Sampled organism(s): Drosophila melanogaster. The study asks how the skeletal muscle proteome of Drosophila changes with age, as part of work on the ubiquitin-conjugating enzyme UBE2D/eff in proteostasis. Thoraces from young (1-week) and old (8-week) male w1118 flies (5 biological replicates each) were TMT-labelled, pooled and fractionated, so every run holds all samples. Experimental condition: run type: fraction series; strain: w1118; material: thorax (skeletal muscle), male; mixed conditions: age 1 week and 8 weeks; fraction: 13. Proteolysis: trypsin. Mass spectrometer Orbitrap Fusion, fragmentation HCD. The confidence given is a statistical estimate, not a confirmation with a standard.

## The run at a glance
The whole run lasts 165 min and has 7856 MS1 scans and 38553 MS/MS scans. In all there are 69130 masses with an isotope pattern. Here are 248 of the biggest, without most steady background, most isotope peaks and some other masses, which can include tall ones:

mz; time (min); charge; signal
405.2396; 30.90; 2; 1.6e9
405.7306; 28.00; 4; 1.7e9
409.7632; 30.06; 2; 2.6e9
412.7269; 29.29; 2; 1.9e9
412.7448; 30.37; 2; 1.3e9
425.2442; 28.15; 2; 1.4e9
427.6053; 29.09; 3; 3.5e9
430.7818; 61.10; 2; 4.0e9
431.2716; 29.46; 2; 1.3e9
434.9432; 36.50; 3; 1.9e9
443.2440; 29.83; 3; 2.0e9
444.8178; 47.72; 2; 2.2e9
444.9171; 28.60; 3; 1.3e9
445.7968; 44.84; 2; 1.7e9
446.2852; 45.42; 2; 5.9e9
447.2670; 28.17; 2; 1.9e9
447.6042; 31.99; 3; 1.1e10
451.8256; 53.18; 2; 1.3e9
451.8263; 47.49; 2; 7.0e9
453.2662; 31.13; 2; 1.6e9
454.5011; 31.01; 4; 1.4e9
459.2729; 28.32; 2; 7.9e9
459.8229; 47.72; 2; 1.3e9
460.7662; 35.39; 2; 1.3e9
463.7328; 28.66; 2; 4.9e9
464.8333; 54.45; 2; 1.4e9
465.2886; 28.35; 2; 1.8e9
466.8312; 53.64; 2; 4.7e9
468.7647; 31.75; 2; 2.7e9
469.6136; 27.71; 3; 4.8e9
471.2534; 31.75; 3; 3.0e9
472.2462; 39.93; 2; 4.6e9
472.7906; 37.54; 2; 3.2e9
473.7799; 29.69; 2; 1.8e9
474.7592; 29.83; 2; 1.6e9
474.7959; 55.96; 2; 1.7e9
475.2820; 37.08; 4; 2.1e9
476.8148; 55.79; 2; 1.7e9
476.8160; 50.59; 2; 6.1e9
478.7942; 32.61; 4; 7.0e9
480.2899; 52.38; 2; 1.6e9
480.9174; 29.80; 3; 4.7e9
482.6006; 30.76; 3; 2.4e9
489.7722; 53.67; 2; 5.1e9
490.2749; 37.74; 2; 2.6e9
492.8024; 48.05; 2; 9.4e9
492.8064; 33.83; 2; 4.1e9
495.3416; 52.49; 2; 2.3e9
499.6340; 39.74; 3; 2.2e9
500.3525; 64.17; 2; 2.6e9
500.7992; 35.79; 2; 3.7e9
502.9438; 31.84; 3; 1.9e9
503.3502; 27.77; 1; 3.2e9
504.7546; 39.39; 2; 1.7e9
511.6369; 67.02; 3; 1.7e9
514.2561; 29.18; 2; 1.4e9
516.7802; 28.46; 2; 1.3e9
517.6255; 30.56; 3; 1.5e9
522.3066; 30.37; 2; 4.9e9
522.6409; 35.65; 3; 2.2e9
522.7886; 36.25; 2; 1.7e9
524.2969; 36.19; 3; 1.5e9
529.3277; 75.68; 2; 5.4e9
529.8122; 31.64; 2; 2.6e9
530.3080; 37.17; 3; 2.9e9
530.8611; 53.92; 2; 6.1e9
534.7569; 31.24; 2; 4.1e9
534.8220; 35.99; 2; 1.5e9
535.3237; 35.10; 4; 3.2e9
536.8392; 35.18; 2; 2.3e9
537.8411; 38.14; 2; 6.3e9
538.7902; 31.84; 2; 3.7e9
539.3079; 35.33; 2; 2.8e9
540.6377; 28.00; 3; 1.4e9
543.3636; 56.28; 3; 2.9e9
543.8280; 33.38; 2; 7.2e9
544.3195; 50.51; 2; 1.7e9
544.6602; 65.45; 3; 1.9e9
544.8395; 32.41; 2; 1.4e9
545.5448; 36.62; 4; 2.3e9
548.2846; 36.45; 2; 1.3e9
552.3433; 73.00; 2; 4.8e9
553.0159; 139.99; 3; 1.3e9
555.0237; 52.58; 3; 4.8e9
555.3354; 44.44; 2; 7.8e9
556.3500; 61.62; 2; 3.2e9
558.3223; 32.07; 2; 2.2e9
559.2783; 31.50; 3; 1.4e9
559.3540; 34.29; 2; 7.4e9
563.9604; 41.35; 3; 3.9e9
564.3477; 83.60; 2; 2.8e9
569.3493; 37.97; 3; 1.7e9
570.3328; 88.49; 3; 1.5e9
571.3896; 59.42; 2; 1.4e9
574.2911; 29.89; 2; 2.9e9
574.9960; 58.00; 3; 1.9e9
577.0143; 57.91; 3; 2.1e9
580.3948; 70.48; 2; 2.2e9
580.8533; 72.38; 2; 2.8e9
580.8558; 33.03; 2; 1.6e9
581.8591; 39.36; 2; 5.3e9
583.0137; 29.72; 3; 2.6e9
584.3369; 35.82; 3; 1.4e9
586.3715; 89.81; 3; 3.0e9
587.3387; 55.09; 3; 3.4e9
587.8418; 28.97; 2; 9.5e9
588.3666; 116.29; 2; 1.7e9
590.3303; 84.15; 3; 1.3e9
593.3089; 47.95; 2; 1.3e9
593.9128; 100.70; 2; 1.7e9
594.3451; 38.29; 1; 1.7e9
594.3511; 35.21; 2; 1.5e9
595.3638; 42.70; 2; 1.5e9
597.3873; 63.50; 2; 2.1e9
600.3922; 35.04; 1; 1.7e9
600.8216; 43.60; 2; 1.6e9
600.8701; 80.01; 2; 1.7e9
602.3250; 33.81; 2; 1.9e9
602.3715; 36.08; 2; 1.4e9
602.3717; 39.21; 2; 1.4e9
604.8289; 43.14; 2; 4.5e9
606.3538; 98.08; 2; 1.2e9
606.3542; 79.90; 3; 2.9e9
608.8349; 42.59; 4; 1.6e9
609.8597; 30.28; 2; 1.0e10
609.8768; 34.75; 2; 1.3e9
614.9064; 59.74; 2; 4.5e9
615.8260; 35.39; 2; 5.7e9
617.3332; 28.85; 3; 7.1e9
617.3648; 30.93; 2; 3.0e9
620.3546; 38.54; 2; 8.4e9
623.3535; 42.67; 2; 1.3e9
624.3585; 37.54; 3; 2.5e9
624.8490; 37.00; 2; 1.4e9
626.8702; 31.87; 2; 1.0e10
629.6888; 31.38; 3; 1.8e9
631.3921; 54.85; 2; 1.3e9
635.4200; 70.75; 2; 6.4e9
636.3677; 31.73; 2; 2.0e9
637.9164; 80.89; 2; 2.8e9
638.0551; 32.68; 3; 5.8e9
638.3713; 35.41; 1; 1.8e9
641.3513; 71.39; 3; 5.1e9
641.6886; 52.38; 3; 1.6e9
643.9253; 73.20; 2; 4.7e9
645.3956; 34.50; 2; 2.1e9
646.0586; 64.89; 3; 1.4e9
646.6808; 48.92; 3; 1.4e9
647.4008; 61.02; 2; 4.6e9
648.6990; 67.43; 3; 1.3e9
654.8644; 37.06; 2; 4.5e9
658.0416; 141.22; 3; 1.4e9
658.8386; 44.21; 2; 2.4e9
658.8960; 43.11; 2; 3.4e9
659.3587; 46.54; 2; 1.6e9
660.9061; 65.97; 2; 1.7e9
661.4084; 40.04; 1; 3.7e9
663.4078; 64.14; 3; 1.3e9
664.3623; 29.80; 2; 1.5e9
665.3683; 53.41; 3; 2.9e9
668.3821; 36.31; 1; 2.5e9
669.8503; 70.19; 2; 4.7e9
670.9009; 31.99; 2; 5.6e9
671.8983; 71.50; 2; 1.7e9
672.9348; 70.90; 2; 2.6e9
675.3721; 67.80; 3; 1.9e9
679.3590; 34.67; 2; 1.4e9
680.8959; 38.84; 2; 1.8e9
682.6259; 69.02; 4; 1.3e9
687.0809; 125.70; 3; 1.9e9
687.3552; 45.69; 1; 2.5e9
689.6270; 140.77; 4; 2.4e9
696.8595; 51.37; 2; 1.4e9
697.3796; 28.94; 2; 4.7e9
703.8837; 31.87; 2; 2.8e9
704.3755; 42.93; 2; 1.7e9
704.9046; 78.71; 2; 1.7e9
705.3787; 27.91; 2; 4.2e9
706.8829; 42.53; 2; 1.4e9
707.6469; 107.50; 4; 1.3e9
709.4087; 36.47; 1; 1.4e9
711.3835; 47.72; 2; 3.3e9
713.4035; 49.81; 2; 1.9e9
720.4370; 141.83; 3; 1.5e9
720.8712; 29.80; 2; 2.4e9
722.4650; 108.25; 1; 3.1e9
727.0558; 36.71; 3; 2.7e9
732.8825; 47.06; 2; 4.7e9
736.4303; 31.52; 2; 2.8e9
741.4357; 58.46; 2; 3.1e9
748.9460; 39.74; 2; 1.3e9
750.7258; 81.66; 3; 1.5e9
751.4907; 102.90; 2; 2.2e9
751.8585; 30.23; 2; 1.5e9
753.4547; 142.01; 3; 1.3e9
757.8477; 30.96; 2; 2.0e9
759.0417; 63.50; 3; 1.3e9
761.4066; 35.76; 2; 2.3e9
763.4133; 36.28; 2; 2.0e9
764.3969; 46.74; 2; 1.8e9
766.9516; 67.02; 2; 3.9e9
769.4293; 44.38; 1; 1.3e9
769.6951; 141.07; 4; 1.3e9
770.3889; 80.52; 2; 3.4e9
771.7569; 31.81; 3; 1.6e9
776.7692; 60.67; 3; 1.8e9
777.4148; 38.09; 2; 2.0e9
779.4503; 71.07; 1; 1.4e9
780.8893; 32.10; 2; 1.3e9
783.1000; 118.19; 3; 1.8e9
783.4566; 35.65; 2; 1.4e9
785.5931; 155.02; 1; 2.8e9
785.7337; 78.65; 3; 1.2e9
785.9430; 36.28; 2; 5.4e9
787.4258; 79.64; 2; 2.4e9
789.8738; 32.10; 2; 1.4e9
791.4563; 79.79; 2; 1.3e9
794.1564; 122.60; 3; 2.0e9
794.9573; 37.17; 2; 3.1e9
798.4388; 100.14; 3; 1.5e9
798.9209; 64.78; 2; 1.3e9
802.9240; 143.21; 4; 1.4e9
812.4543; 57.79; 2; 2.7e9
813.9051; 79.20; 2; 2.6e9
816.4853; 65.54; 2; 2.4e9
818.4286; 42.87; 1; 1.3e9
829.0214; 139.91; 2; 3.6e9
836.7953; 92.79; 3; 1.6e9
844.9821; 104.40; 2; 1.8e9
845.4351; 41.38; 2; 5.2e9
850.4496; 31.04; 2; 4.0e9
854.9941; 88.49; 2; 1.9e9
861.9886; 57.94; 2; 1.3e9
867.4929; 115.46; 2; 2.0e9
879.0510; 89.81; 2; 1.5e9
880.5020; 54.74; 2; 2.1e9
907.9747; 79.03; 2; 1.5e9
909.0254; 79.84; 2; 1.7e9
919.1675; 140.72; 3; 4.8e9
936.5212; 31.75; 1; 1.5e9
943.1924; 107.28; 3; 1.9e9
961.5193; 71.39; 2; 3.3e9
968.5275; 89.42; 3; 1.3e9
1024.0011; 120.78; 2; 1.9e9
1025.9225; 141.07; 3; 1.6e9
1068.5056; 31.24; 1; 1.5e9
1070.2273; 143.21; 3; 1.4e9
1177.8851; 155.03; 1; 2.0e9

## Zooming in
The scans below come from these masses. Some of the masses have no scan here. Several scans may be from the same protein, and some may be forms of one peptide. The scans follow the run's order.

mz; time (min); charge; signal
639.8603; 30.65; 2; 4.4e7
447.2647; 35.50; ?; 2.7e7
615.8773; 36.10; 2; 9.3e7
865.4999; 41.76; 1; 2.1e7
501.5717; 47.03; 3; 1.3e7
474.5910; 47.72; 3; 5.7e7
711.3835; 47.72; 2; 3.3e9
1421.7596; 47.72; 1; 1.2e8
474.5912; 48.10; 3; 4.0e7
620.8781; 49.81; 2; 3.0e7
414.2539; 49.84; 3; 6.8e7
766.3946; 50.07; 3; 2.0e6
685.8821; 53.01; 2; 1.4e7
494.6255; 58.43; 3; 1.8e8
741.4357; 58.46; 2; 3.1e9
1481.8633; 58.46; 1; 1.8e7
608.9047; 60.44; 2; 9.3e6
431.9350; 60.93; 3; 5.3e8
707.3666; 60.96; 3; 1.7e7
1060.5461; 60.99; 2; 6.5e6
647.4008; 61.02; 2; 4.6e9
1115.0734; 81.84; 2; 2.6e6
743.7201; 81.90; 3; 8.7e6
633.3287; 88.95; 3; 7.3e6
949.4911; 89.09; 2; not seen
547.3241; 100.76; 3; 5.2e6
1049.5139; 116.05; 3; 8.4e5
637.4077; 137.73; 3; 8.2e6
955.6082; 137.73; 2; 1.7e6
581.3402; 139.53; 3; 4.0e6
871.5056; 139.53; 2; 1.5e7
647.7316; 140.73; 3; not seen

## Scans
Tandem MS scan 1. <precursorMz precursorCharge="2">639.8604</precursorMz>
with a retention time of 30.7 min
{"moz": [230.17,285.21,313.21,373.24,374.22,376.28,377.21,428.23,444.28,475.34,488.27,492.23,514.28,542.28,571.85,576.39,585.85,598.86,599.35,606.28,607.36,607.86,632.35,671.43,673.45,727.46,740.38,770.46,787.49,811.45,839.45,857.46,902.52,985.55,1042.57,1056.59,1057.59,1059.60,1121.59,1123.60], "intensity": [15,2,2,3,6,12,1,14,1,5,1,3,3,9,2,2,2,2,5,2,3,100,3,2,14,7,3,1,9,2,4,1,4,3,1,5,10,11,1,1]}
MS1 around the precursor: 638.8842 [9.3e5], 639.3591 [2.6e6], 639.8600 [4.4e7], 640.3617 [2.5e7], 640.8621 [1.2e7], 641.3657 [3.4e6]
Suggested sequence: (+229.16)-M(+15.99)DNPTVK(+229.16) [very high]
Protein: Glycerol-3-phosphate dehydrogenase (Gpo1, Q7K569)
Fragment assignments:
  230.17 cleaved tag
  376.28 y1
  377.21 b1
  428.23 b2-CH4SO
  475.34 y2
  492.23 b2
  542.28 b3-CH4SO
  576.39 y3
  606.28 b3
  607.86 p-CH4SO 2+
  673.45 y4
  740.38 b5-CH4SO
  770.46 y5-NH3
  787.49 y5
  839.45 b6-CH4SO
  902.52 y6

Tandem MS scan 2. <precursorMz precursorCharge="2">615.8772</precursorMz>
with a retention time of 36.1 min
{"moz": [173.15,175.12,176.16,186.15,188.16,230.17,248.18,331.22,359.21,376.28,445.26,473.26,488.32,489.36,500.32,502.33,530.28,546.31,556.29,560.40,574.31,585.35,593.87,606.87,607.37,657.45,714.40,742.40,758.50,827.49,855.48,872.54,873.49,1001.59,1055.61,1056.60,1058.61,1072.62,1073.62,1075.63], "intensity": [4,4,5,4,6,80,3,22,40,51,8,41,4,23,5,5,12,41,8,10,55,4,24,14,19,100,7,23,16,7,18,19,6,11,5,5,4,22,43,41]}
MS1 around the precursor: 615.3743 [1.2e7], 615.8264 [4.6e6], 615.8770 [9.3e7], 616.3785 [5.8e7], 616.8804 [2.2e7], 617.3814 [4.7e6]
Suggested sequence: (+229.16)-ENTPALK(+229.16) [very high]
Protein: Mitochondrial calcium uptake 3, isoform D (MICU3, A0A0B4KHF1)
Fragment assignments:
  230.17 cleaved tag
  331.22 a1
  359.21 b1
  376.28 y1
  445.26 a2
  473.26 b2
  489.36 y2
  546.31 a3
  556.29 b3-H2O
  560.40 y3
  574.31 b3
  606.87 p-H2O 2+
  607.37 p-NH3 2+
  657.45 y4
  714.40 a5
  742.40 b5
  758.50 y5
  827.49 a6
  855.48 b6
  872.54 y6

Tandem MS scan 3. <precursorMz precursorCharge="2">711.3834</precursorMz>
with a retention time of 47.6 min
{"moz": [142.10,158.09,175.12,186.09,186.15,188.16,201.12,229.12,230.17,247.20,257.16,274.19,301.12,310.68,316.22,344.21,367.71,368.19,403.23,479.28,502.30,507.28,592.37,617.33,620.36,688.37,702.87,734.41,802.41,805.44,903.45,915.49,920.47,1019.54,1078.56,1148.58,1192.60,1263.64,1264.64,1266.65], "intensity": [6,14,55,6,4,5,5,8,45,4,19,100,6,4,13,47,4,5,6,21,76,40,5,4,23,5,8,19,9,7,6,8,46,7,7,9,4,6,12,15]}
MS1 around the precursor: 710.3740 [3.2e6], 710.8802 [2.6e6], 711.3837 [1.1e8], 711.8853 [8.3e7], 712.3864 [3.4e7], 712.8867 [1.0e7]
Suggested sequence: (+229.16)-NYLNADVEVR [very high]
Protein: Glycerol-3-phosphate dehydrogenase (Gpo1, Q7K569)
Fragment assignments:
  158.09 y1-NH3
  175.12 y1
  186.09 int NA
  201.12 int VE-CO
  229.12 int VE
  230.17 cleaved tag
  257.16 y2-NH3
  274.19 y2
  301.12 int NAD
  316.22 a1
  344.21 b1
  403.23 y3
  479.28 a2
  502.30 y4
  507.28 b2
  592.37 a3
  617.33 y5
  620.36 b3
  688.37 y6
  702.87 p-NH3 2+
  734.41 b4
  802.41 y7
  805.44 b5
  903.45 b6-NH3
  915.49 y8
  920.47 b6
  1019.54 b7
  1078.56 y9
  1148.58 b8

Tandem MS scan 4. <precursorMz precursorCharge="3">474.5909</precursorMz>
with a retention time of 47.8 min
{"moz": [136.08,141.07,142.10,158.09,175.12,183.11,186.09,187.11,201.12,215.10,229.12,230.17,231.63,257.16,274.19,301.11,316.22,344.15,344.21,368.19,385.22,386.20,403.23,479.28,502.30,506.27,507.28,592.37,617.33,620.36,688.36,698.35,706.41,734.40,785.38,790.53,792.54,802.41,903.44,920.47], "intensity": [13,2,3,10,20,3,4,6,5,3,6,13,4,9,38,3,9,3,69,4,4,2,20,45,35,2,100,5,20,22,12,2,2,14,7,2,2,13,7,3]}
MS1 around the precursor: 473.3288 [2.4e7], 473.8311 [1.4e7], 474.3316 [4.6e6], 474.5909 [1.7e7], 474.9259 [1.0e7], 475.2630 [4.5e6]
The same neutral mass as scan 3, in a different charge state and at about the same time. The peaks in common include scan 3's b6, y1, y2, y3, y4, y5, y6 and y7.
Suggested sequence: (+229.16)-NYLNADVEVR [very high]
Protein: Glycerol-3-phosphate dehydrogenase (Gpo1, Q7K569)
Fragment assignments:
  136.08 Imm-Y
  158.09 y1-NH3
  175.12 y1
  186.09 int NA
  187.11 int DV-CO
  201.12 int VE-CO
  215.10 int DV
  229.12 int VE
  230.17 cleaved tag
  257.16 y2-NH3
  274.19 y2
  301.11 int NAD
  316.22 a1
  344.15 int DVE
  344.21 b1
  385.22 y3-H2O
  386.20 y3-NH3
  403.23 y3
  479.28 a2
  502.30 y4
  507.28 b2
  592.37 a3
  617.33 y5
  620.36 b3
  688.36 y6
  706.41 a4
  734.40 b4
  785.38 y7-NH3
  802.41 y7
  903.44 b6-NH3
  920.47 b6

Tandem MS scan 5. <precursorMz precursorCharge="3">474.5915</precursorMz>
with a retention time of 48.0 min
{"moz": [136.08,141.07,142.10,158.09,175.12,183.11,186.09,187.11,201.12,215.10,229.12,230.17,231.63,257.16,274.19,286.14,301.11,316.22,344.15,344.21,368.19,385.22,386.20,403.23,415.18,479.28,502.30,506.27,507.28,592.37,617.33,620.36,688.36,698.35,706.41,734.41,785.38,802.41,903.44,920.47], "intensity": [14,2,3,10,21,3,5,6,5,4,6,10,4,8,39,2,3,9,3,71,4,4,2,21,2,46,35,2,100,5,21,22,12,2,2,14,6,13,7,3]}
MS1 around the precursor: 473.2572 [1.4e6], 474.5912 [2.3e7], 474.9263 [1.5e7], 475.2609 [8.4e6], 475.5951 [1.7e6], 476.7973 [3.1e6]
The same neutral mass as scan 3, at another charge and at about the same time. The peaks in common include scan 3's b6, y1, y2, y3, y4, y5, y6 and y7.
Suggested sequence: (+229.16)-NYLNADVEVR [very high]
Protein: Glycerol-3-phosphate dehydrogenase (Gpo1, Q7K569)
Fragment assignments:
  136.08 Imm-Y
  158.09 y1-NH3
  175.12 y1
  186.09 int NA
  187.11 int DV-CO
  201.12 int VE-CO
  215.10 int DV
  229.12 int VE
  230.17 cleaved tag
  257.16 y2-NH3
  274.19 y2
  286.14 int ADV
  301.11 int NAD
  316.22 a1
  344.15 int DVE
  344.21 b1
  385.22 y3-H2O
  386.20 y3-NH3
  403.23 y3
  415.18 int ADVE
  479.28 a2
  502.30 y4
  507.28 b2
  592.37 a3
  617.33 y5
  620.36 b3
  688.36 y6
  706.41 a4
  734.41 b4
  785.38 y7-NH3
  802.41 y7
  903.44 b6-NH3
  920.47 b6

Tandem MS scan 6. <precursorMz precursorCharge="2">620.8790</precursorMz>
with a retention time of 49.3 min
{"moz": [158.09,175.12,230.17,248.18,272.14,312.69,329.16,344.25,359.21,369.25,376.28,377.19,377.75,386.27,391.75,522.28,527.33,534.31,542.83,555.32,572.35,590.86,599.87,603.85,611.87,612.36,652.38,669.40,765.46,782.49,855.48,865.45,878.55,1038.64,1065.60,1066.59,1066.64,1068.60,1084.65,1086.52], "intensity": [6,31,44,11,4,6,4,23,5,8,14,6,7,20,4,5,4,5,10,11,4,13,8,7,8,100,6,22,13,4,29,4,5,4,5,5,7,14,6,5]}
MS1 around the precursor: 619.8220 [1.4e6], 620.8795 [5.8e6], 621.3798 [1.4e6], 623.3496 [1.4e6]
Suggested sequence: (+229.16)-RWPIIGNR [very high]
Protein: Glycerol-3-phosphate dehydrogenase (Gpo1, Q7K569)
Fragment assignments:
  158.09 y1-NH3
  175.12 y1
  230.17 cleaved tag
  272.14 y2-NH3
  329.16 y3-NH3
  386.27 b1
  391.75 b4 2+
  555.32 b2-NH3
  572.35 b2
  611.87 p-H2O 2+
  612.36 p-NH3 2+
  652.38 b3-NH3
  669.40 b3
  765.46 b4-NH3
  782.49 b4
  855.48 y7
  878.55 b5-NH3
  1038.64 a7
  1066.64 b7

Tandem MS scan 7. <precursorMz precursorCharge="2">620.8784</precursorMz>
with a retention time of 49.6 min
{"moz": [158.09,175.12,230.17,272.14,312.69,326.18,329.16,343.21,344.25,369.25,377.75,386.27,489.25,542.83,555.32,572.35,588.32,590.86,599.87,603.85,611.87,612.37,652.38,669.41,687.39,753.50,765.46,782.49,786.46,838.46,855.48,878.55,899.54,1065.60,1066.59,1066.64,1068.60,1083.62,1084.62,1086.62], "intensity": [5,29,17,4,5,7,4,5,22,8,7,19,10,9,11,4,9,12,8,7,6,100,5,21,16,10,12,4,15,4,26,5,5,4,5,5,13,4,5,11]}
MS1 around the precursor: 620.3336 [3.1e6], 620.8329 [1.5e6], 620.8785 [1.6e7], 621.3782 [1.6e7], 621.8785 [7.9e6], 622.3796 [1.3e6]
Same precursor as scan 6 and at about the same time. Shared peaks include scan 6's b1, b2, b3, b4, b7, y1 and y7.
Suggested sequence: (+229.16)-RWPIIGNR [very high]
Protein: Glycerol-3-phosphate dehydrogenase (Gpo1, Q7K569)
Fragment assignments:
  158.09 y1-NH3
  175.12 y1
  230.17 cleaved tag
  272.14 y2-NH3
  329.16 y3-NH3
  386.27 b1
  555.32 b2-NH3
  572.35 b2
  611.87 p-H2O 2+
  612.37 p-NH3 2+
  652.38 b3-NH3
  669.41 b3
  765.46 b4-NH3
  782.49 b4
  838.46 y7-NH3
  855.48 y7
  878.55 b5-NH3
  1066.64 b7

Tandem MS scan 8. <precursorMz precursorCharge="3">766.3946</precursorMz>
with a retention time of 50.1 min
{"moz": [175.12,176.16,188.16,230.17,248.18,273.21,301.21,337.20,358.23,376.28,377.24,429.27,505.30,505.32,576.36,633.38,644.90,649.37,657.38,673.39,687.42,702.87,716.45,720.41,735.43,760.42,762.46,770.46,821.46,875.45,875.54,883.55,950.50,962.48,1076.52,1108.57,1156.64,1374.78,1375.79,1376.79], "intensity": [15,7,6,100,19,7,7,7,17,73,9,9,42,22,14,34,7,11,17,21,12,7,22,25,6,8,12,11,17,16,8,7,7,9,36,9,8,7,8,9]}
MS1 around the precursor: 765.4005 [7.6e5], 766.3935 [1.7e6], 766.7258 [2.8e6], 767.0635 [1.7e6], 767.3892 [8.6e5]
Suggested sequence: (+229.16)-FQPASDSNISAETSGAEK(+229.16) [very high]
Protein: Tweek, isoform J (tweek, X2JA38)
Fragment assignments:
  230.17 cleaved tag
  376.28 y1
  377.24 b1
  505.30 b2
  505.32 y2
  576.36 y3
  633.38 y4
  673.39 b4
  702.87 y12-H2O 2+
  720.41 y5
  760.42 b5
  821.46 y6
  875.45 b6
  950.50 y7
  962.48 b7
  1076.52 b8
  1108.57 y9

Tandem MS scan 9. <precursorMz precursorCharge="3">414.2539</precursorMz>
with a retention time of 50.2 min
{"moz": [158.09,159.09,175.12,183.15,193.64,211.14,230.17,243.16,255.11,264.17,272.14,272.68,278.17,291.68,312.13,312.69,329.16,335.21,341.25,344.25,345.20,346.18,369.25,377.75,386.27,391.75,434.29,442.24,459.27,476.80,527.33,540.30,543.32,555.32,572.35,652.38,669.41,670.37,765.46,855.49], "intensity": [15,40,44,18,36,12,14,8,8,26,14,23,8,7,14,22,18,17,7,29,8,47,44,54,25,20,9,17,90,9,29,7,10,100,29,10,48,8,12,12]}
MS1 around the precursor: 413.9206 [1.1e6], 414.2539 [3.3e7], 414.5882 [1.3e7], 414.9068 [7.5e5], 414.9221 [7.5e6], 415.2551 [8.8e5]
Same neutral mass as scan 7, in a different charge state. Recurring here: that scan's b1, b2, b3, y1 and y7.
Suggested sequence: (+229.16)-RWPIIGNR [very high]
Protein: Glycerol-3-phosphate dehydrogenase (Gpo1, Q7K569)
Fragment assignments:
  158.09 y1-NH3
  159.09 Imm-W
  175.12 y1
  183.15 int PI-CO
  193.64 b1 2+
  211.14 int PI
  230.17 cleaved tag
  272.14 y2-NH3
  278.17 b2-NH3 2+
  329.16 y3-NH3
  335.21 b3 2+
  346.18 y3
  386.27 b1
  391.75 b4 2+
  442.24 y4-NH3
  459.27 y4
  476.80 b6 2+
  555.32 b2-NH3
  572.35 b2
  652.38 b3-NH3
  669.41 b3
  765.46 b4-NH3
  855.49 y7

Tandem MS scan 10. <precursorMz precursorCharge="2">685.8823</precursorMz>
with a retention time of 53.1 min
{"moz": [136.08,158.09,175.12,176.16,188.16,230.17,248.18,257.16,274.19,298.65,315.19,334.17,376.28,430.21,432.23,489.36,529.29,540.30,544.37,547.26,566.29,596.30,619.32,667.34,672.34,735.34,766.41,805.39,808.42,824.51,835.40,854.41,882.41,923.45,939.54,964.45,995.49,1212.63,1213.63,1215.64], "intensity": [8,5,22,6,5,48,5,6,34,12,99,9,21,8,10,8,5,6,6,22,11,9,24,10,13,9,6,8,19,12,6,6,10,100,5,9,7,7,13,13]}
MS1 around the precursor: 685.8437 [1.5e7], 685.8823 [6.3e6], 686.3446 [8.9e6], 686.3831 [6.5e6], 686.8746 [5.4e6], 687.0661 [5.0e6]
Suggested sequence: (+229.16)-SDDTSFLK(+229.16) [very high]
Protein: Lethal (3) 80Fj, isoform A (l(3)80Fj, Q7PLL6)
Fragment assignments:
  230.17 cleaved tag
  376.28 y1
  432.23 b2
  489.36 y2
  547.26 b3
  735.34 b5
  824.51 y5
  854.41 a6
  882.41 b6
  939.54 y6
  995.49 b7

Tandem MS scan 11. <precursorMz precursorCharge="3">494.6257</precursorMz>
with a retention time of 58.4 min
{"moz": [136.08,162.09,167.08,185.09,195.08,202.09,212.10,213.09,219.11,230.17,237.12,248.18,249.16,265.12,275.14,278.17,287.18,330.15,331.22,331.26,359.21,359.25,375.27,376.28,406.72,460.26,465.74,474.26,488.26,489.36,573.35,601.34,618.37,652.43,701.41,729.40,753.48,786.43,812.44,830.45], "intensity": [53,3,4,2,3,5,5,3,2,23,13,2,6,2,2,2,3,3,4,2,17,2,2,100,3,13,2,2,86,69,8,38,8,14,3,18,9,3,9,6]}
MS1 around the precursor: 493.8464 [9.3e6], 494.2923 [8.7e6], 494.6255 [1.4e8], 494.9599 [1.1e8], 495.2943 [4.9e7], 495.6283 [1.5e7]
Suggested sequence: (+229.16)-EEIQTYIK(+229.16) [very high]
Protein: Glycerol-3-phosphate dehydrogenase (Gpo1, Q7K569)
Fragment assignments:
  136.08 Imm-Y
  230.17 cleaved tag
  237.12 int TY-CO
  265.12 int TY
  331.22 a1
  359.21 b1
  359.25 y1-NH3
  376.28 y1
  460.26 a2
  488.26 b2
  489.36 y2
  573.35 a3
  601.34 b3
  652.43 y3
  701.41 a4
  729.40 b4
  753.48 y4
  812.44 b5-H2O
  830.45 b5

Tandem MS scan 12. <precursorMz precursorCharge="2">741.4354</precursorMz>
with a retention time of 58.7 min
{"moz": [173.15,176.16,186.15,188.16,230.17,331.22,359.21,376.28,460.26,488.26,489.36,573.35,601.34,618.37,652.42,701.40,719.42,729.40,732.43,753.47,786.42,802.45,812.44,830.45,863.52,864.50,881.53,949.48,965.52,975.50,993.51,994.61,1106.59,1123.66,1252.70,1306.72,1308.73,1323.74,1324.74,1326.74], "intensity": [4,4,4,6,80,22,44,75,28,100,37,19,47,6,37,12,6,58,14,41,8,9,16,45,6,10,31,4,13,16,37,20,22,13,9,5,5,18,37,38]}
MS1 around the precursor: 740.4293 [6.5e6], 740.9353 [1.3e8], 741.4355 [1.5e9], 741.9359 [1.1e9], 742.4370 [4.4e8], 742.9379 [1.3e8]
Same neutral mass as scan 11, in a different charge state and at about the same time. Recurring here: scan 11's b2, b3, b4, b5, y1, y2, y3 and y4.
Suggested sequence: (+229.16)-EEIQTYIK(+229.16) [very high]
Protein: Glycerol-3-phosphate dehydrogenase (Gpo1, Q7K569)
Fragment assignments:
  230.17 cleaved tag
  331.22 a1
  359.21 b1
  376.28 y1
  460.26 a2
  488.26 b2
  489.36 y2
  573.35 a3
  601.34 b3
  652.42 y3
  701.40 a4
  729.40 b4
  732.43 p-H2O 2+
  753.47 y4
  802.45 a5
  812.44 b5-H2O
  830.45 b5
  863.52 y5-H2O
  864.50 y5-NH3
  881.53 y5
  965.52 a6
  975.50 b6-H2O
  993.51 b6
  994.61 y6
  1106.59 b7
  1123.66 y7

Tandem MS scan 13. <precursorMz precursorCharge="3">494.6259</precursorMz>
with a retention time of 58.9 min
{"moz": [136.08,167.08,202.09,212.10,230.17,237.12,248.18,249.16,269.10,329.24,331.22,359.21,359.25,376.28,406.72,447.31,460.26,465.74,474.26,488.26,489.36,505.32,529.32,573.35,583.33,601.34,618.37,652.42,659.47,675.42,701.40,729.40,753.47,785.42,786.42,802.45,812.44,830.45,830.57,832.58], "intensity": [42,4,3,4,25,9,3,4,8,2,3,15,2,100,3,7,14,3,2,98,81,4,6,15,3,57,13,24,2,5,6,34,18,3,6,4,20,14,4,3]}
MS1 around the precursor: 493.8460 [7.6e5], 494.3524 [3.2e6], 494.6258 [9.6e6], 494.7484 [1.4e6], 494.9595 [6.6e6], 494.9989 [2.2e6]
The same neutral mass as scan 12, at another charge and at about the same time. The peaks in common include scan 12's b2, b3, b4, b5, y1, y2, y3 and y4.
Suggested sequence: (+229.16)-EEIQTYIK(+229.16) [very high]
Protein: Glycerol-3-phosphate dehydrogenase (Gpo1, Q7K569)
Fragment assignments:
  136.08 Imm-Y
  230.17 cleaved tag
  331.22 a1
  359.21 b1
  359.25 y1-NH3
  376.28 y1
  460.26 a2
  488.26 b2
  489.36 y2
  573.35 a3
  583.33 b3-H2O
  601.34 b3
  652.42 y3
  701.40 a4
  729.40 b4
  753.47 y4
  802.45 a5
  812.44 b5-H2O
  830.45 b5

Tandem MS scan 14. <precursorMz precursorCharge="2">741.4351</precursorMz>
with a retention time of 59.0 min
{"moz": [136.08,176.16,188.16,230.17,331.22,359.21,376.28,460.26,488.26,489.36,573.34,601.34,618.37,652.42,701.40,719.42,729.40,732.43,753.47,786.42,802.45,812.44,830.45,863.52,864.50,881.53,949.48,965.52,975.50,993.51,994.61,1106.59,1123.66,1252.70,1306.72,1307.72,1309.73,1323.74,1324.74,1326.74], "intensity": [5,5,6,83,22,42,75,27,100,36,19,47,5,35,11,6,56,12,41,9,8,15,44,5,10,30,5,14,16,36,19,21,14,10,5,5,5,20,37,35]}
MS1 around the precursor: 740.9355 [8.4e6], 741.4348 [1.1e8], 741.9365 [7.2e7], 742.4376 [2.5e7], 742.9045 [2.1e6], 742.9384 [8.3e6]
Same neutral mass as scan 13, in a different charge state and at about the same time. The peaks in common include scan 13's b2, b3, b4, b5, y1, y2, y3 and y4.
Suggested sequence: (+229.16)-EEIQTYIK(+229.16) [very high]
Protein: Glycerol-3-phosphate dehydrogenase (Gpo1, Q7K569)
Fragment assignments:
  136.08 Imm-Y
  230.17 cleaved tag
  331.22 a1
  359.21 b1
  376.28 y1
  460.26 a2
  488.26 b2
  489.36 y2
  573.34 a3
  601.34 b3
  652.42 y3
  701.40 a4
  729.40 b4
  732.43 p-H2O 2+
  753.47 y4
  802.45 a5
  812.44 b5-H2O
  830.45 b5
  863.52 y5-H2O
  864.50 y5-NH3
  881.53 y5
  965.52 a6
  975.50 b6-H2O
  993.51 b6
  994.61 y6
  1106.59 b7
  1123.66 y7

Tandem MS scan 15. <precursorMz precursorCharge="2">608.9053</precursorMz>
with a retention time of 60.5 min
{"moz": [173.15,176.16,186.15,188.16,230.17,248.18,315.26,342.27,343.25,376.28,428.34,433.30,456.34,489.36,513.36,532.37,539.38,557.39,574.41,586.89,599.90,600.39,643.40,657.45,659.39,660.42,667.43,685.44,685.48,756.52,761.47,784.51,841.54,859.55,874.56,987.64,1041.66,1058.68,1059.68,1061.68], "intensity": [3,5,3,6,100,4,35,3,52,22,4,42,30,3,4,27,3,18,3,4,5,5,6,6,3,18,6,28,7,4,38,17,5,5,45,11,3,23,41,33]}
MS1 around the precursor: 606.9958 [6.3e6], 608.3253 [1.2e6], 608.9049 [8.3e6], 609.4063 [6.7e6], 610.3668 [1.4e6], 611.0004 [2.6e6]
Suggested sequence: (+229.16)-ILTQVGK(+229.16) [very high]
Protein: Another transcription unit protein (Atu, Q94546)
Fragment assignments:
  230.17 cleaved tag
  315.26 a1
  343.25 b1
  376.28 y1
  428.34 a2
  433.30 y2
  456.34 b2
  532.37 y3
  539.38 b3-H2O
  557.39 b3
  599.90 p-H2O 2+
  600.39 p-NH3 2+
  643.40 y4-NH3
  657.45 a4
  660.42 y4
  667.43 b4-H2O
  685.44 b4
  756.52 a5
  761.47 y5
  784.51 b5
  841.54 b6
  874.56 y6

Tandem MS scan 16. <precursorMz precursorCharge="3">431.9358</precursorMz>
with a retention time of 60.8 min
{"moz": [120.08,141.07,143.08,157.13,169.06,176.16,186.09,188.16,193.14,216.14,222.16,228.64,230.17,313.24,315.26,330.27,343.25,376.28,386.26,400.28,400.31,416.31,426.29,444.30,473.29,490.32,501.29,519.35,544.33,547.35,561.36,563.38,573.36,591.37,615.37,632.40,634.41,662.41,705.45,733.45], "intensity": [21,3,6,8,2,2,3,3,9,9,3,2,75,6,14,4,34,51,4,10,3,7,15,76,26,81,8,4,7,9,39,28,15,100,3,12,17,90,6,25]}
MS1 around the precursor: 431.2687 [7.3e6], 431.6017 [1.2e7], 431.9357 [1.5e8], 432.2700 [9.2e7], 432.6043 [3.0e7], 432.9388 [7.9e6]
Suggested sequence: (+229.16)-LTFAAANK(+229.16) [very high]
Protein: ATP synthase F(1) complex subunit delta, mitochondrial (ATPsyndelta, Q9W2X6)
Fragment assignments:
  120.08 Imm-F
  143.08 int AA
  186.09 int AN
  230.17 cleaved tag
  315.26 a1
  343.25 b1
  376.28 y1
  416.31 a2
  426.29 b2-H2O
  444.30 b2
  473.29 y2-NH3
  490.32 y2
  544.33 y3-NH3
  561.36 y3
  563.38 a3
  573.36 b3-H2O
  591.37 b3
  615.37 y4-NH3
  632.40 y4
  634.41 a4
  662.41 b4
  705.45 a5
  733.45 b5

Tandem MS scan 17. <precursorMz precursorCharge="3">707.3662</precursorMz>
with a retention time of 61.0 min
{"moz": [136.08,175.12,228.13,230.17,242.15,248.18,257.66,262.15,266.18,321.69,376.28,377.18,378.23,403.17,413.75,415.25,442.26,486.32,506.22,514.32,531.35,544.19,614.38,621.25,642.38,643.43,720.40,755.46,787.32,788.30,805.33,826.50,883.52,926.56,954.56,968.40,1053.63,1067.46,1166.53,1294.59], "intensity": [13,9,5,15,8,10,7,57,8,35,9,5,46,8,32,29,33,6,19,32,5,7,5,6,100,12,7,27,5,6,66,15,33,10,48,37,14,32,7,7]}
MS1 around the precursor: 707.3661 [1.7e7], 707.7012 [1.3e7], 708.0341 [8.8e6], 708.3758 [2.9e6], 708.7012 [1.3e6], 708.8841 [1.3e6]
Suggested sequence: (+229.16)-GQVQLAGAVVYPSDEDSR [very high]
Protein: RH55218p (CG9205, Q8IGC7)
Fragment assignments:
  136.08 Imm-Y
  175.12 y1
  228.13 int QV
  230.17 cleaved tag
  242.15 int QL
  262.15 y2
  377.18 y3
  403.17 y7 2+
  415.25 b2
  486.32 a3
  506.22 y4
  514.32 b3
  544.19 int PSDED
  614.38 a4
  621.25 y5
  642.38 b4
  755.46 b5
  787.32 y7-H2O
  788.30 y7-NH3
  805.33 y7
  826.50 b6
  883.52 b7
  926.56 a8
  954.56 b8
  968.40 y8
  1053.63 b9
  1067.46 y9
  1166.53 y10
  1294.59 y12

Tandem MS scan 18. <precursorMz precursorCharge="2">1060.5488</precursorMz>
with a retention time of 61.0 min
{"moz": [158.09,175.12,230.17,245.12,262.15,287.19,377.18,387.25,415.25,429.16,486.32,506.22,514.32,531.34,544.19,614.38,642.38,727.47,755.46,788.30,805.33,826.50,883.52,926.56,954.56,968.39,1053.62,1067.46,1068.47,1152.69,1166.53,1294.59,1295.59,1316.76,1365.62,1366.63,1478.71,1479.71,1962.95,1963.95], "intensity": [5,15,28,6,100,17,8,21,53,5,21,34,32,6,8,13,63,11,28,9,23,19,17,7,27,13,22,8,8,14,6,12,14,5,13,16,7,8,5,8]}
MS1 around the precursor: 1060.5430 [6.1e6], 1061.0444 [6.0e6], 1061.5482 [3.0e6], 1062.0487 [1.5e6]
Same neutral mass as scan 17, in a different charge state and at about the same time. Shared peaks include that scan's y2, y3, y4, y7, y8, y9, y10 and y12.
Suggested sequence: (+229.16)-GQVQLAGAVVYPSDEDSR [very high]
Protein: RH55218p (CG9205, Q8IGC7)
Fragment assignments:
  158.09 y1-NH3
  175.12 y1
  230.17 cleaved tag
  245.12 y2-NH3
  262.15 y2
  287.19 b1
  377.18 y3
  387.25 a2
  415.25 b2
  429.16 int PSDE
  486.32 a3
  506.22 y4
  514.32 b3
  544.19 int PSDED
  614.38 a4
  642.38 b4
  727.47 a5
  755.46 b5
  788.30 y7-NH3
  805.33 y7
  826.50 b6
  883.52 b7
  926.56 a8
  954.56 b8
  968.39 y8
  1053.62 b9
  1067.46 y9
  1068.47 y9 isotope
  1152.69 b10
  1166.53 y10
  1294.59 y12
  1295.59 y12 isotope
  1365.62 y13
  1366.63 y13 isotope
  1478.71 y14
  1479.71 y14 isotope

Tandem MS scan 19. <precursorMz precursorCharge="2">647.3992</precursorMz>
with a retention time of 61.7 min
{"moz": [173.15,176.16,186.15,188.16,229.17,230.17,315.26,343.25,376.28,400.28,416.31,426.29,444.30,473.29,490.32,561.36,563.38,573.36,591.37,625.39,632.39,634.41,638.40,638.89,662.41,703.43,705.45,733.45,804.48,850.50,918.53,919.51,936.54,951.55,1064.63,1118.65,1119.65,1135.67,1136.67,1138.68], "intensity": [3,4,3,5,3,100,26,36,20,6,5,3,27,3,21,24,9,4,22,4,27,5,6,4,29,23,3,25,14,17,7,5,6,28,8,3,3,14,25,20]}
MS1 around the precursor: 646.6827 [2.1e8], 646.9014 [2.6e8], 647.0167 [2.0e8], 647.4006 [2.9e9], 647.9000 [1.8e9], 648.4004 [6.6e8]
Same neutral mass as scan 16, in a different charge state. Shared peaks include that scan's b2, b3, b4, b5, y1, y2, y3 and y4.
Suggested sequence: (+229.16)-LTFAAANK(+229.16) [very high]
Protein: ATP synthase F(1) complex subunit delta, mitochondrial (ATPsyndelta, Q9W2X6)
Fragment assignments:
  230.17 cleaved tag
  315.26 a1
  343.25 b1
  376.28 y1
  416.31 a2
  426.29 b2-H2O
  444.30 b2
  473.29 y2-NH3
  490.32 y2
  561.36 y3
  563.38 a3
  573.36 b3-H2O
  591.37 b3
  632.39 y4
  634.41 a4
  638.40 p-H2O 2+
  638.89 p-NH3 2+
  662.41 b4
  703.43 y5
  705.45 a5
  733.45 b5
  804.48 b6
  850.50 y6
  918.53 b7
  951.55 y7

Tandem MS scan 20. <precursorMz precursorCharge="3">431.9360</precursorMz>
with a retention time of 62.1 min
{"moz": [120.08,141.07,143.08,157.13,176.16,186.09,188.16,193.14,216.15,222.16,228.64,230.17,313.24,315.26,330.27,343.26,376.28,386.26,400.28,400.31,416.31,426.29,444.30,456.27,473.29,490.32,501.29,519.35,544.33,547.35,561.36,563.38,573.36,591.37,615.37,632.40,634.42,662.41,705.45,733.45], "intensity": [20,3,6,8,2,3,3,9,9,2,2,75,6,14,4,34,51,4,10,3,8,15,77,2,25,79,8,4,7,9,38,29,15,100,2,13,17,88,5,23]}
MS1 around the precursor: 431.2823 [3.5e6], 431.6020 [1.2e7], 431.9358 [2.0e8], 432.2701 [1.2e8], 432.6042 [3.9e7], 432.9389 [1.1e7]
The same precursor as scan 16. Shared peaks include scan 16's b2, b3, b4, b5, y1, y2, y3 and y4.
Suggested sequence: (+229.16)-LTFAAANK(+229.16) [very high]
Protein: ATP synthase F(1) complex subunit delta, mitochondrial (ATPsyndelta, Q9W2X6)
Fragment assignments:
  120.08 Imm-F
  143.08 int AA
  186.09 int AN
  230.17 cleaved tag
  315.26 a1
  343.26 b1
  376.28 y1
  416.31 a2
  426.29 b2-H2O
  444.30 b2
  473.29 y2-NH3
  490.32 y2
  544.33 y3-NH3
  561.36 y3
  563.38 a3
  573.36 b3-H2O
  591.37 b3
  615.37 y4-NH3
  632.40 y4
  634.42 a4
  662.41 b4
  705.45 a5
  733.45 b5

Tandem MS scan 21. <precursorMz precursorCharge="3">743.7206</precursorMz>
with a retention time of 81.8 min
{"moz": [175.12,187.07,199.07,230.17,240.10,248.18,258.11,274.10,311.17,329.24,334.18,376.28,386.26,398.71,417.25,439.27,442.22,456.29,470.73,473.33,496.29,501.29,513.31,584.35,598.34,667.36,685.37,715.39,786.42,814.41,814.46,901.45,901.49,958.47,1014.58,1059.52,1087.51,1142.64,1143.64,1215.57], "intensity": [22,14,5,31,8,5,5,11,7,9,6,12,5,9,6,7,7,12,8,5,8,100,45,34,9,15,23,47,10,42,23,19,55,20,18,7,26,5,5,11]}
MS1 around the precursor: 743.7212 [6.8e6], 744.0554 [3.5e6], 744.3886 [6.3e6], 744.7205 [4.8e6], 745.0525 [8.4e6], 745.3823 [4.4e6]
Suggested sequence: (+229.16)-VGDPSESGEQLSVMAGPLAR [very high]
Protein: High-affinity choline transporter 1 (ChT, Q9VE46)
Fragment assignments:
  175.12 y1
  187.07 int GE
  230.17 cleaved tag
  240.10 int EQ-H2O
  258.11 int EQ
  274.10 int ESG
  329.24 b1
  386.26 b2
  439.27 y4-NH3
  456.29 y4
  496.29 y5-NH3
  501.29 b3
  513.31 y5
  584.35 y6
  598.34 b4
  667.36 b5-H2O
  685.37 b5
  715.39 y7
  786.42 a6
  814.41 b6
  814.46 y8
  901.45 b7
  901.49 y9
  958.47 b8
  1014.58 y10
  1059.52 a9
  1087.51 b9
  1142.64 y11
  1143.64 y11 isotope
  1215.57 b10

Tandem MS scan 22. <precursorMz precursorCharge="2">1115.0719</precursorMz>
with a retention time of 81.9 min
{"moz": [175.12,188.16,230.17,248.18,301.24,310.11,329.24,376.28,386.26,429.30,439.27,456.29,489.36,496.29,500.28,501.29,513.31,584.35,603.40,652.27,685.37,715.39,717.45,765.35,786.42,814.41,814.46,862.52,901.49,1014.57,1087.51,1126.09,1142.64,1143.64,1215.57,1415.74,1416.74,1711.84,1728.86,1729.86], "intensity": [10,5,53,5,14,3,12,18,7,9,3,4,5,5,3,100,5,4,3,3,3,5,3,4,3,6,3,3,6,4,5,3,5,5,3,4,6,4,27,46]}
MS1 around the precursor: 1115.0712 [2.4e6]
The same neutral mass as scan 21, at another charge and at about the same time. Shared peaks include that scan's y4, y5, y6, y7, y8, y9, y10 and y11.
Suggested sequence: (+229.16)-VGDPSESGEQLSVMAGPLAR [very high]
Protein: High-affinity choline transporter 1 (ChT, Q9VE46)
Fragment assignments:
  175.12 y1
  230.17 cleaved tag
  301.24 a1
  329.24 b1
  386.26 b2
  439.27 y4-NH3
  456.29 y4
  496.29 y5-NH3
  501.29 b3
  513.31 y5
  584.35 y6
  685.37 b5
  715.39 y7
  786.42 a6
  814.41 b6
  814.46 y8
  901.49 y9
  1014.57 y10
  1087.51 b9
  1142.64 y11
  1143.64 y11 isotope
  1215.57 b10
  1415.74 y14
  1416.74 y14 isotope
  1711.84 y17-NH3
  1728.86 y17
  1729.86 y17 isotope

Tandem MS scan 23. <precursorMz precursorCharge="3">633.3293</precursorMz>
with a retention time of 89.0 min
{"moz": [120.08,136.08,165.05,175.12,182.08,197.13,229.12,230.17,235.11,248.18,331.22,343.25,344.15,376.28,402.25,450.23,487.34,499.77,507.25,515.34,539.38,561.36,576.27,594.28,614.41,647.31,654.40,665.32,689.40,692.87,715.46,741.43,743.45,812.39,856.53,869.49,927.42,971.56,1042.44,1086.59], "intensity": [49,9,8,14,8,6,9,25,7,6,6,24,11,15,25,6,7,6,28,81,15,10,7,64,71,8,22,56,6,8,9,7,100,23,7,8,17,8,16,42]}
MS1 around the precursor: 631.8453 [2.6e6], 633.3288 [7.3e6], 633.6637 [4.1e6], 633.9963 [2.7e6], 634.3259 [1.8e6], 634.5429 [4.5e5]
Suggested sequence: (+229.16)-TALVELDDFASGTSSR [very high]
Protein: Glycerol-3-phosphate dehydrogenase (Gpo1, Q7K569)
Fragment assignments:
  120.08 Imm-F
  175.12 y1
  229.12 int VE
  230.17 cleaved tag
  331.22 b1
  344.15 int LDD
  402.25 b2
  450.23 y4
  487.34 a3
  507.25 y5
  515.34 b3
  576.27 y6-H2O
  594.28 y6
  614.41 b4
  647.31 y7-H2O
  665.32 y7
  715.46 a5
  743.45 b5
  812.39 y8
  856.53 b6
  927.42 y9
  971.56 b7
  1042.44 y10
  1086.59 b8

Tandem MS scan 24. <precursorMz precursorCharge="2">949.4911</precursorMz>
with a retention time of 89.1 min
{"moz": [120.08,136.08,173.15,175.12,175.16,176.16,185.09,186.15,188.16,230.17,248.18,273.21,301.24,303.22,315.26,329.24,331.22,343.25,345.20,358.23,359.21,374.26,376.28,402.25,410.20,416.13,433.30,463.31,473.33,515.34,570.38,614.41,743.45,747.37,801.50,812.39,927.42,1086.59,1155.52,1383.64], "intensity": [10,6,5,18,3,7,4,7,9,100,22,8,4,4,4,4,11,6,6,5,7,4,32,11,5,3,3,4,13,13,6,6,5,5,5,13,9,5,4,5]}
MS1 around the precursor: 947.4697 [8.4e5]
Same neutral mass as scan 23, at another charge and at about the same time. The peaks in common include that scan's b2, b3, b4, b5, b8, y1, y8 and y9.
Suggested sequence: (+229.16)-TALVELDDFASGTSSR [very high]
Protein: Glycerol-3-phosphate dehydrogenase (Gpo1, Q7K569)
Fragment assignments:
  120.08 Imm-F
  175.12 y1
  230.17 cleaved tag
  303.22 a1
  331.22 b1
  374.26 a2
  402.25 b2
  515.34 b3
  614.41 b4
  743.45 b5
  812.39 y8
  927.42 y9
  1086.59 b8
  1155.52 y11
  1383.64 y13

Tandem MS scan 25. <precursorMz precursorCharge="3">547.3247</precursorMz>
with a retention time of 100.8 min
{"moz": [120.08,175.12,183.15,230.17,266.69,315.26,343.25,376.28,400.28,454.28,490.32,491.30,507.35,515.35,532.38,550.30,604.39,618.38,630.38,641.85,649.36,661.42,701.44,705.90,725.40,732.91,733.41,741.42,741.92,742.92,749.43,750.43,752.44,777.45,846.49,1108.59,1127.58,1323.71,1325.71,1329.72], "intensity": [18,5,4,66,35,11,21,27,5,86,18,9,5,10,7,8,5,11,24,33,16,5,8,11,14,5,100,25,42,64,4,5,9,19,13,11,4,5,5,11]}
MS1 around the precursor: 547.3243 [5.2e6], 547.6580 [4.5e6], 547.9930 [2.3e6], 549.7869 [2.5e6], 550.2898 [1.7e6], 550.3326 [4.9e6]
Suggested sequence: (+229.16)-LFQDLFDRK(+229.16) [very high]
Protein: non-specific serine/threonine protein kinase (gish, A0A0B4KHL4)
Fragment assignments:
  120.08 Imm-F
  230.17 cleaved tag
  266.69 y2 2+
  315.26 a1
  343.25 b1
  376.28 y1
  454.28 y5 2+
  490.32 b2
  515.35 y2-NH3
  532.38 y2
  618.38 b3
  630.38 y3-NH3
  649.36 y8 2+
  733.41 b4
  777.45 y4-NH3
  846.49 b5
  1108.59 b7

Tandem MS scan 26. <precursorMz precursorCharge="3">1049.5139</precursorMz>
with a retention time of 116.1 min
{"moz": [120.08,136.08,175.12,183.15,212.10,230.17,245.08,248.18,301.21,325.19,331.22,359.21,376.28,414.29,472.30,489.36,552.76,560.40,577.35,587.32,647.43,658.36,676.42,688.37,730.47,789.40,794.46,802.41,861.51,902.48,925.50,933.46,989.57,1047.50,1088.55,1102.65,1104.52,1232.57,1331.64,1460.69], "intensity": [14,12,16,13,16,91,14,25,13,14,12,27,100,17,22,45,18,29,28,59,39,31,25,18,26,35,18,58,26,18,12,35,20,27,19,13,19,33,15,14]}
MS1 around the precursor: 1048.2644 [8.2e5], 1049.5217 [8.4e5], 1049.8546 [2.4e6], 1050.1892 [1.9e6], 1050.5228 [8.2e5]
Suggested sequence: (+229.16)-EIDTNMNGQVELDEYLQMM(+15.99)SAIK(+229.16) [high]
Protein: Glycerol-3-phosphate dehydrogenase (Gpo1, Q7K569)
Fragment assignments:
  136.08 Imm-Y
  230.17 cleaved tag
  245.08 int DE
  331.22 a1
  359.21 b1
  376.28 y1
  472.30 b2
  489.36 y2
  560.40 y3
  587.32 b3
  647.43 y4
  688.37 b4
  730.47 y5-CH4SO
  794.46 y5
  802.41 b5
  861.51 y6-CH4SO
  925.50 y6
  933.46 b6
  989.57 y7-CH4SO
  1047.50 b7
  1102.65 y8-CH4SO
  1104.52 b8
  1232.57 b9
  1331.64 b10
  1460.69 b11

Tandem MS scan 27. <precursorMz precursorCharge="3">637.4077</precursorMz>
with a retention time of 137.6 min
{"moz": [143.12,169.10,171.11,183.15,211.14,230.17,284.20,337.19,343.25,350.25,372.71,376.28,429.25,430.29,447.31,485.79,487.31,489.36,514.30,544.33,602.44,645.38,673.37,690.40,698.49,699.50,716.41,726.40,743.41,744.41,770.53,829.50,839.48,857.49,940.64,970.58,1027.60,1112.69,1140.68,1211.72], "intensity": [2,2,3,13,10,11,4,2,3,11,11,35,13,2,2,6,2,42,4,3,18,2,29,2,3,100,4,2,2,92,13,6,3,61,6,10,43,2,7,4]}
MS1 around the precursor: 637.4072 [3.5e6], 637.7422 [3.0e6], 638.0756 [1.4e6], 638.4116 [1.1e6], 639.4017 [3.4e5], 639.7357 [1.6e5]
Suggested sequence: (+229.16)-LSGGEAILGLAPLIK(+229.16) [very high]
Protein: High-affinity choline transporter 1 (ChT, Q9VE46)
Fragment assignments:
  143.12 int LG-CO
  169.10 int AP
  171.11 int LG
  183.15 int PL-CO
  211.14 int PL
  230.17 cleaved tag
  284.20 int ILG
  343.25 b1
  350.25 y4 2+
  376.28 y1
  430.29 b2
  487.31 b3
  489.36 y2
  544.33 b4
  602.44 y3
  645.38 a5
  673.37 b5
  699.50 y4
  716.41 a6
  726.40 b6-H2O
  744.41 b6
  770.53 y5
  829.50 a7
  839.48 b7-H2O
  857.49 b7
  940.64 y7
  970.58 b8
  1027.60 b9
  1112.69 a10
  1140.68 b10
  1211.72 b11

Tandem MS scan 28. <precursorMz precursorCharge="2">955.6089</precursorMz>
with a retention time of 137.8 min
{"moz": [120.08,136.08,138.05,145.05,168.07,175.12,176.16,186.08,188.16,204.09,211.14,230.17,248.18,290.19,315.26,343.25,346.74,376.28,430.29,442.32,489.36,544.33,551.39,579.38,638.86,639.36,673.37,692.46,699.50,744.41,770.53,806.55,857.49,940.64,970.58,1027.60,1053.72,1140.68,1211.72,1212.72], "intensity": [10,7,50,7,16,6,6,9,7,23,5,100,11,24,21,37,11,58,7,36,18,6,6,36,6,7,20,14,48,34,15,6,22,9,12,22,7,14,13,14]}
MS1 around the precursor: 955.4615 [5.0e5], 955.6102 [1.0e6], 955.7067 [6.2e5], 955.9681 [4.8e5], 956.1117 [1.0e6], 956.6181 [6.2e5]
The same neutral mass as scan 27, in a different charge state and at about the same time. Shared peaks include that scan's b9, b10, b11, y1, y2, y4, y5 and y7.
Suggested sequence: (+229.16)-LSGGEAILGLAPLIK(+229.16) [very high]
Protein: High-affinity choline transporter 1 (ChT, Q9VE46)
Fragment assignments:
  211.14 int PL
  230.17 cleaved tag
  315.26 a1
  343.25 b1
  376.28 y1
  430.29 b2
  489.36 y2
  544.33 b4
  673.37 b5
  699.50 y4
  744.41 b6
  770.53 y5
  857.49 b7
  940.64 y7
  970.58 b8
  1027.60 b9
  1053.72 y8
  1140.68 b10
  1211.72 b11
  1212.72 b11 isotope

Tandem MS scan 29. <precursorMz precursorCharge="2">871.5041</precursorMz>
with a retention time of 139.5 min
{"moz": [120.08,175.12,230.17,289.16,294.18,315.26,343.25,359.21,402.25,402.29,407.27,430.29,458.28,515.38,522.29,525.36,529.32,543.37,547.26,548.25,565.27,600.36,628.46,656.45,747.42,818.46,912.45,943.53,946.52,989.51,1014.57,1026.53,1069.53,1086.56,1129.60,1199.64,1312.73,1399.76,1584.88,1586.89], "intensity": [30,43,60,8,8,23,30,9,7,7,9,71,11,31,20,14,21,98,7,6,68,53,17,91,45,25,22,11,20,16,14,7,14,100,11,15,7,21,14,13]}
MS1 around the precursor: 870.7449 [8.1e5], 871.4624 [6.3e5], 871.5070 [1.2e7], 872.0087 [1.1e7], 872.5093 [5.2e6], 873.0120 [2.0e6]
Suggested sequence: (+229.16)-LSLLPPVLDQFDR [very high]
Protein: Lethal (3) 80Fj, isoform A (l(3)80Fj, Q7PLL6)
Fragment assignments:
  120.08 Imm-F
  175.12 y1
  230.17 cleaved tag
  294.18 int PPV
  315.26 a1
  343.25 b1
  402.29 a2
  407.27 int LPPV
  430.29 b2
  515.38 a3
  522.29 int PPVLD
  525.36 b3-H2O
  543.37 b3
  547.26 y4-H2O
  548.25 y4-NH3
  565.27 y4
  628.46 a4
  656.45 b4
  989.51 y8
  1069.53 y9-NH3
  1086.56 y9
  1199.64 y10
  1312.73 y11
  1399.76 y12

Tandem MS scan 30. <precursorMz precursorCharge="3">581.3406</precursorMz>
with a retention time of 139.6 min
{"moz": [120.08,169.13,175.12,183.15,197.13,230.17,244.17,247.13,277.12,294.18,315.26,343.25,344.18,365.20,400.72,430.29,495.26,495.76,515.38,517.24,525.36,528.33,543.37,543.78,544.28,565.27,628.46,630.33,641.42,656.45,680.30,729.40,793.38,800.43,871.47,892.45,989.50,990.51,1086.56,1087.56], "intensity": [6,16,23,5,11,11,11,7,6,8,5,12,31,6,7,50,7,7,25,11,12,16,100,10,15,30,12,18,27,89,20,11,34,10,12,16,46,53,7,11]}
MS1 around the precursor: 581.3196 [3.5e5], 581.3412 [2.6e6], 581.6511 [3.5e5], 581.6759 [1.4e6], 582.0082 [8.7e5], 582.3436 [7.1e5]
Same neutral mass as scan 29, at another charge and at about the same time. The peaks in common include that scan's b1, b2, b3, b4, y1, y4, y8 and y9.
Suggested sequence: (+229.16)-LSLLPPVLDQFDR [very high]
Protein: Lethal (3) 80Fj, isoform A (l(3)80Fj, Q7PLL6)
Fragment assignments:
  120.08 Imm-F
  169.13 int PV-CO
  175.12 y1
  197.13 int PV
  230.17 cleaved tag
  294.18 int PPV
  315.26 a1
  343.25 b1
  430.29 b2
  495.26 y8 2+
  495.76 y8 2+ isotope
  515.38 a3
  525.36 b3-H2O
  543.37 b3
  543.78 y9 2+
  565.27 y4
  628.46 a4
  656.45 b4
  680.30 y5
  793.38 y6
  892.45 y7
  989.50 y8
  990.51 y8 isotope
  1086.56 y9

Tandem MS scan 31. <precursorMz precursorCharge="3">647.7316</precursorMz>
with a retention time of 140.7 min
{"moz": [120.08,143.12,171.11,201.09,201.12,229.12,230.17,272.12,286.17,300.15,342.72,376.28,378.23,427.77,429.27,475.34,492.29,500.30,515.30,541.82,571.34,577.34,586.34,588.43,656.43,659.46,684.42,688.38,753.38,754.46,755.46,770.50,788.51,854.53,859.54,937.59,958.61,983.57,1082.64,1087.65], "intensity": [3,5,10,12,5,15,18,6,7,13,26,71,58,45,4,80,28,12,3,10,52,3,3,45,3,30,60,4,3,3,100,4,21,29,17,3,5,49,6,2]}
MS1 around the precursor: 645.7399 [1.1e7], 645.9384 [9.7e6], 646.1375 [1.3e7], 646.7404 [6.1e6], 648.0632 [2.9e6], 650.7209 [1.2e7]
Suggested sequence: (+229.16)-AQAAIAVEVAEALVK(+229.16) [very high]
Protein: ATP synthase F(1) complex subunit delta, mitochondrial (ATPsyndelta, Q9W2X6)
Fragment assignments:
  143.12 int AV-CO
  171.11 int AV
  201.09 int AE
  201.12 int VE-CO
  229.12 int VE
  230.17 cleaved tag
  272.12 int AEA
  300.15 int AVE
  376.28 y1
  429.27 b2
  475.34 y2
  500.30 b3
  571.34 b4
  588.43 y3
  656.43 a5
  659.46 y4
  684.42 b5
  755.46 b6
  770.50 y5-H2O
  788.51 y5
  854.53 b7
  859.54 y6
  958.61 y7
  983.57 b8
  1082.64 b9
  1087.65 y8

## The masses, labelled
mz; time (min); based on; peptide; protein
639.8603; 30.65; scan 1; (+229.16)-M(+15.99)DNPTVK(+229.16); Gpo1
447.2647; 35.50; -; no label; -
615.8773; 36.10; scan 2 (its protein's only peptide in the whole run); (+229.16)-ENTPALK(+229.16); MICU3 (rests on one peptide)
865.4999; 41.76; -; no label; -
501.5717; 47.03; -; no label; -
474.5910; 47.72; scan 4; (+229.16)-NYLNADVEVR; Gpo1
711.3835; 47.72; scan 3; (+229.16)-NYLNADVEVR; Gpo1
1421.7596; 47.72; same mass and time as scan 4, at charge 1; (+229.16)-NYLNADVEVR; Gpo1
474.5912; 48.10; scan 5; (+229.16)-NYLNADVEVR; Gpo1
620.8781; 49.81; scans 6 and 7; (+229.16)-RWPIIGNR; Gpo1
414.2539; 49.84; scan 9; (+229.16)-RWPIIGNR; Gpo1
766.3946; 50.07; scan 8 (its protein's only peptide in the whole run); (+229.16)-FQPASDSNISAETSGAEK(+229.16); tweek (rests on one peptide)
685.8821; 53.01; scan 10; (+229.16)-SDDTSFLK(+229.16); l(3)80Fj
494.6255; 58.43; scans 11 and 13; (+229.16)-EEIQTYIK(+229.16); Gpo1
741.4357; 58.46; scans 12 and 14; (+229.16)-EEIQTYIK(+229.16); Gpo1
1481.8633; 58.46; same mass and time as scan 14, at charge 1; (+229.16)-EEIQTYIK(+229.16); Gpo1
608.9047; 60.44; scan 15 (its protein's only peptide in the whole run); (+229.16)-ILTQVGK(+229.16); Atu (rests on one peptide)
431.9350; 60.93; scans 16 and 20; (+229.16)-LTFAAANK(+229.16); ATPsyndelta
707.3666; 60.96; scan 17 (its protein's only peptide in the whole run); (+229.16)-GQVQLAGAVVYPSDEDSR; RH55218p (Q8IGC7) (rests on one peptide)
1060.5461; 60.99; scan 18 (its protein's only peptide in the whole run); (+229.16)-GQVQLAGAVVYPSDEDSR; RH55218p (Q8IGC7) (rests on one peptide)
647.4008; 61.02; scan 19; (+229.16)-LTFAAANK(+229.16); ATPsyndelta
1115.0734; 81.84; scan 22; (+229.16)-VGDPSESGEQLSVMAGPLAR; ChT
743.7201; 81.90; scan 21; (+229.16)-VGDPSESGEQLSVMAGPLAR; ChT
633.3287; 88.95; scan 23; (+229.16)-TALVELDDFASGTSSR; Gpo1
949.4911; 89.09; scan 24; (+229.16)-TALVELDDFASGTSSR; Gpo1
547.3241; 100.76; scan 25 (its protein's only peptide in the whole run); (+229.16)-LFQDLFDRK(+229.16); gish (rests on one peptide)
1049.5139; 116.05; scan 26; (+229.16)-EIDTNMNGQVELDEYLQMM(+15.99)SAIK(+229.16); Gpo1
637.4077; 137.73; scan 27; (+229.16)-LSGGEAILGLAPLIK(+229.16); ChT
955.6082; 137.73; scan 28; (+229.16)-LSGGEAILGLAPLIK(+229.16); ChT
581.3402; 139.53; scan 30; (+229.16)-LSLLPPVLDQFDR; l(3)80Fj
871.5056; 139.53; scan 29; (+229.16)-LSLLPPVLDQFDR; l(3)80Fj
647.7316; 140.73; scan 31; (+229.16)-AQAAIAVEVAEALVK(+229.16); ATPsyndelta

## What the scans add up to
- Scans 1, 3, 4, 5, 6, 7, 9, 11, 12, 13, 14, 23, 24 and 26: 6 peptides of Glycerol-3-phosphate dehydrogenase (Gpo1, Q7K569). These scans cover residues 89-104, 293-299, 374-383, 513-520, 617-624 and 665-687 of its 724 residues.
- Scans 10, 29 and 30: 2 peptides of Lethal (3) 80Fj, isoform A (l(3)80Fj, Q7PLL6). These scans cover residues 1168-1180 and 2582-2589 of its 2630 residues.
- Scans 16, 19, 20 and 31: 2 peptides of ATP synthase F(1) complex subunit delta, mitochondrial (ATPsyndelta, Q9W2X6). These scans cover residues 29-36 and 140-154 of its 157 residues.
- Scans 21, 22, 27 and 28: 2 peptides of High-affinity choline transporter 1 (ChT, Q9VE46). These scans cover residues 436-450 and 513-532 of its 614 residues.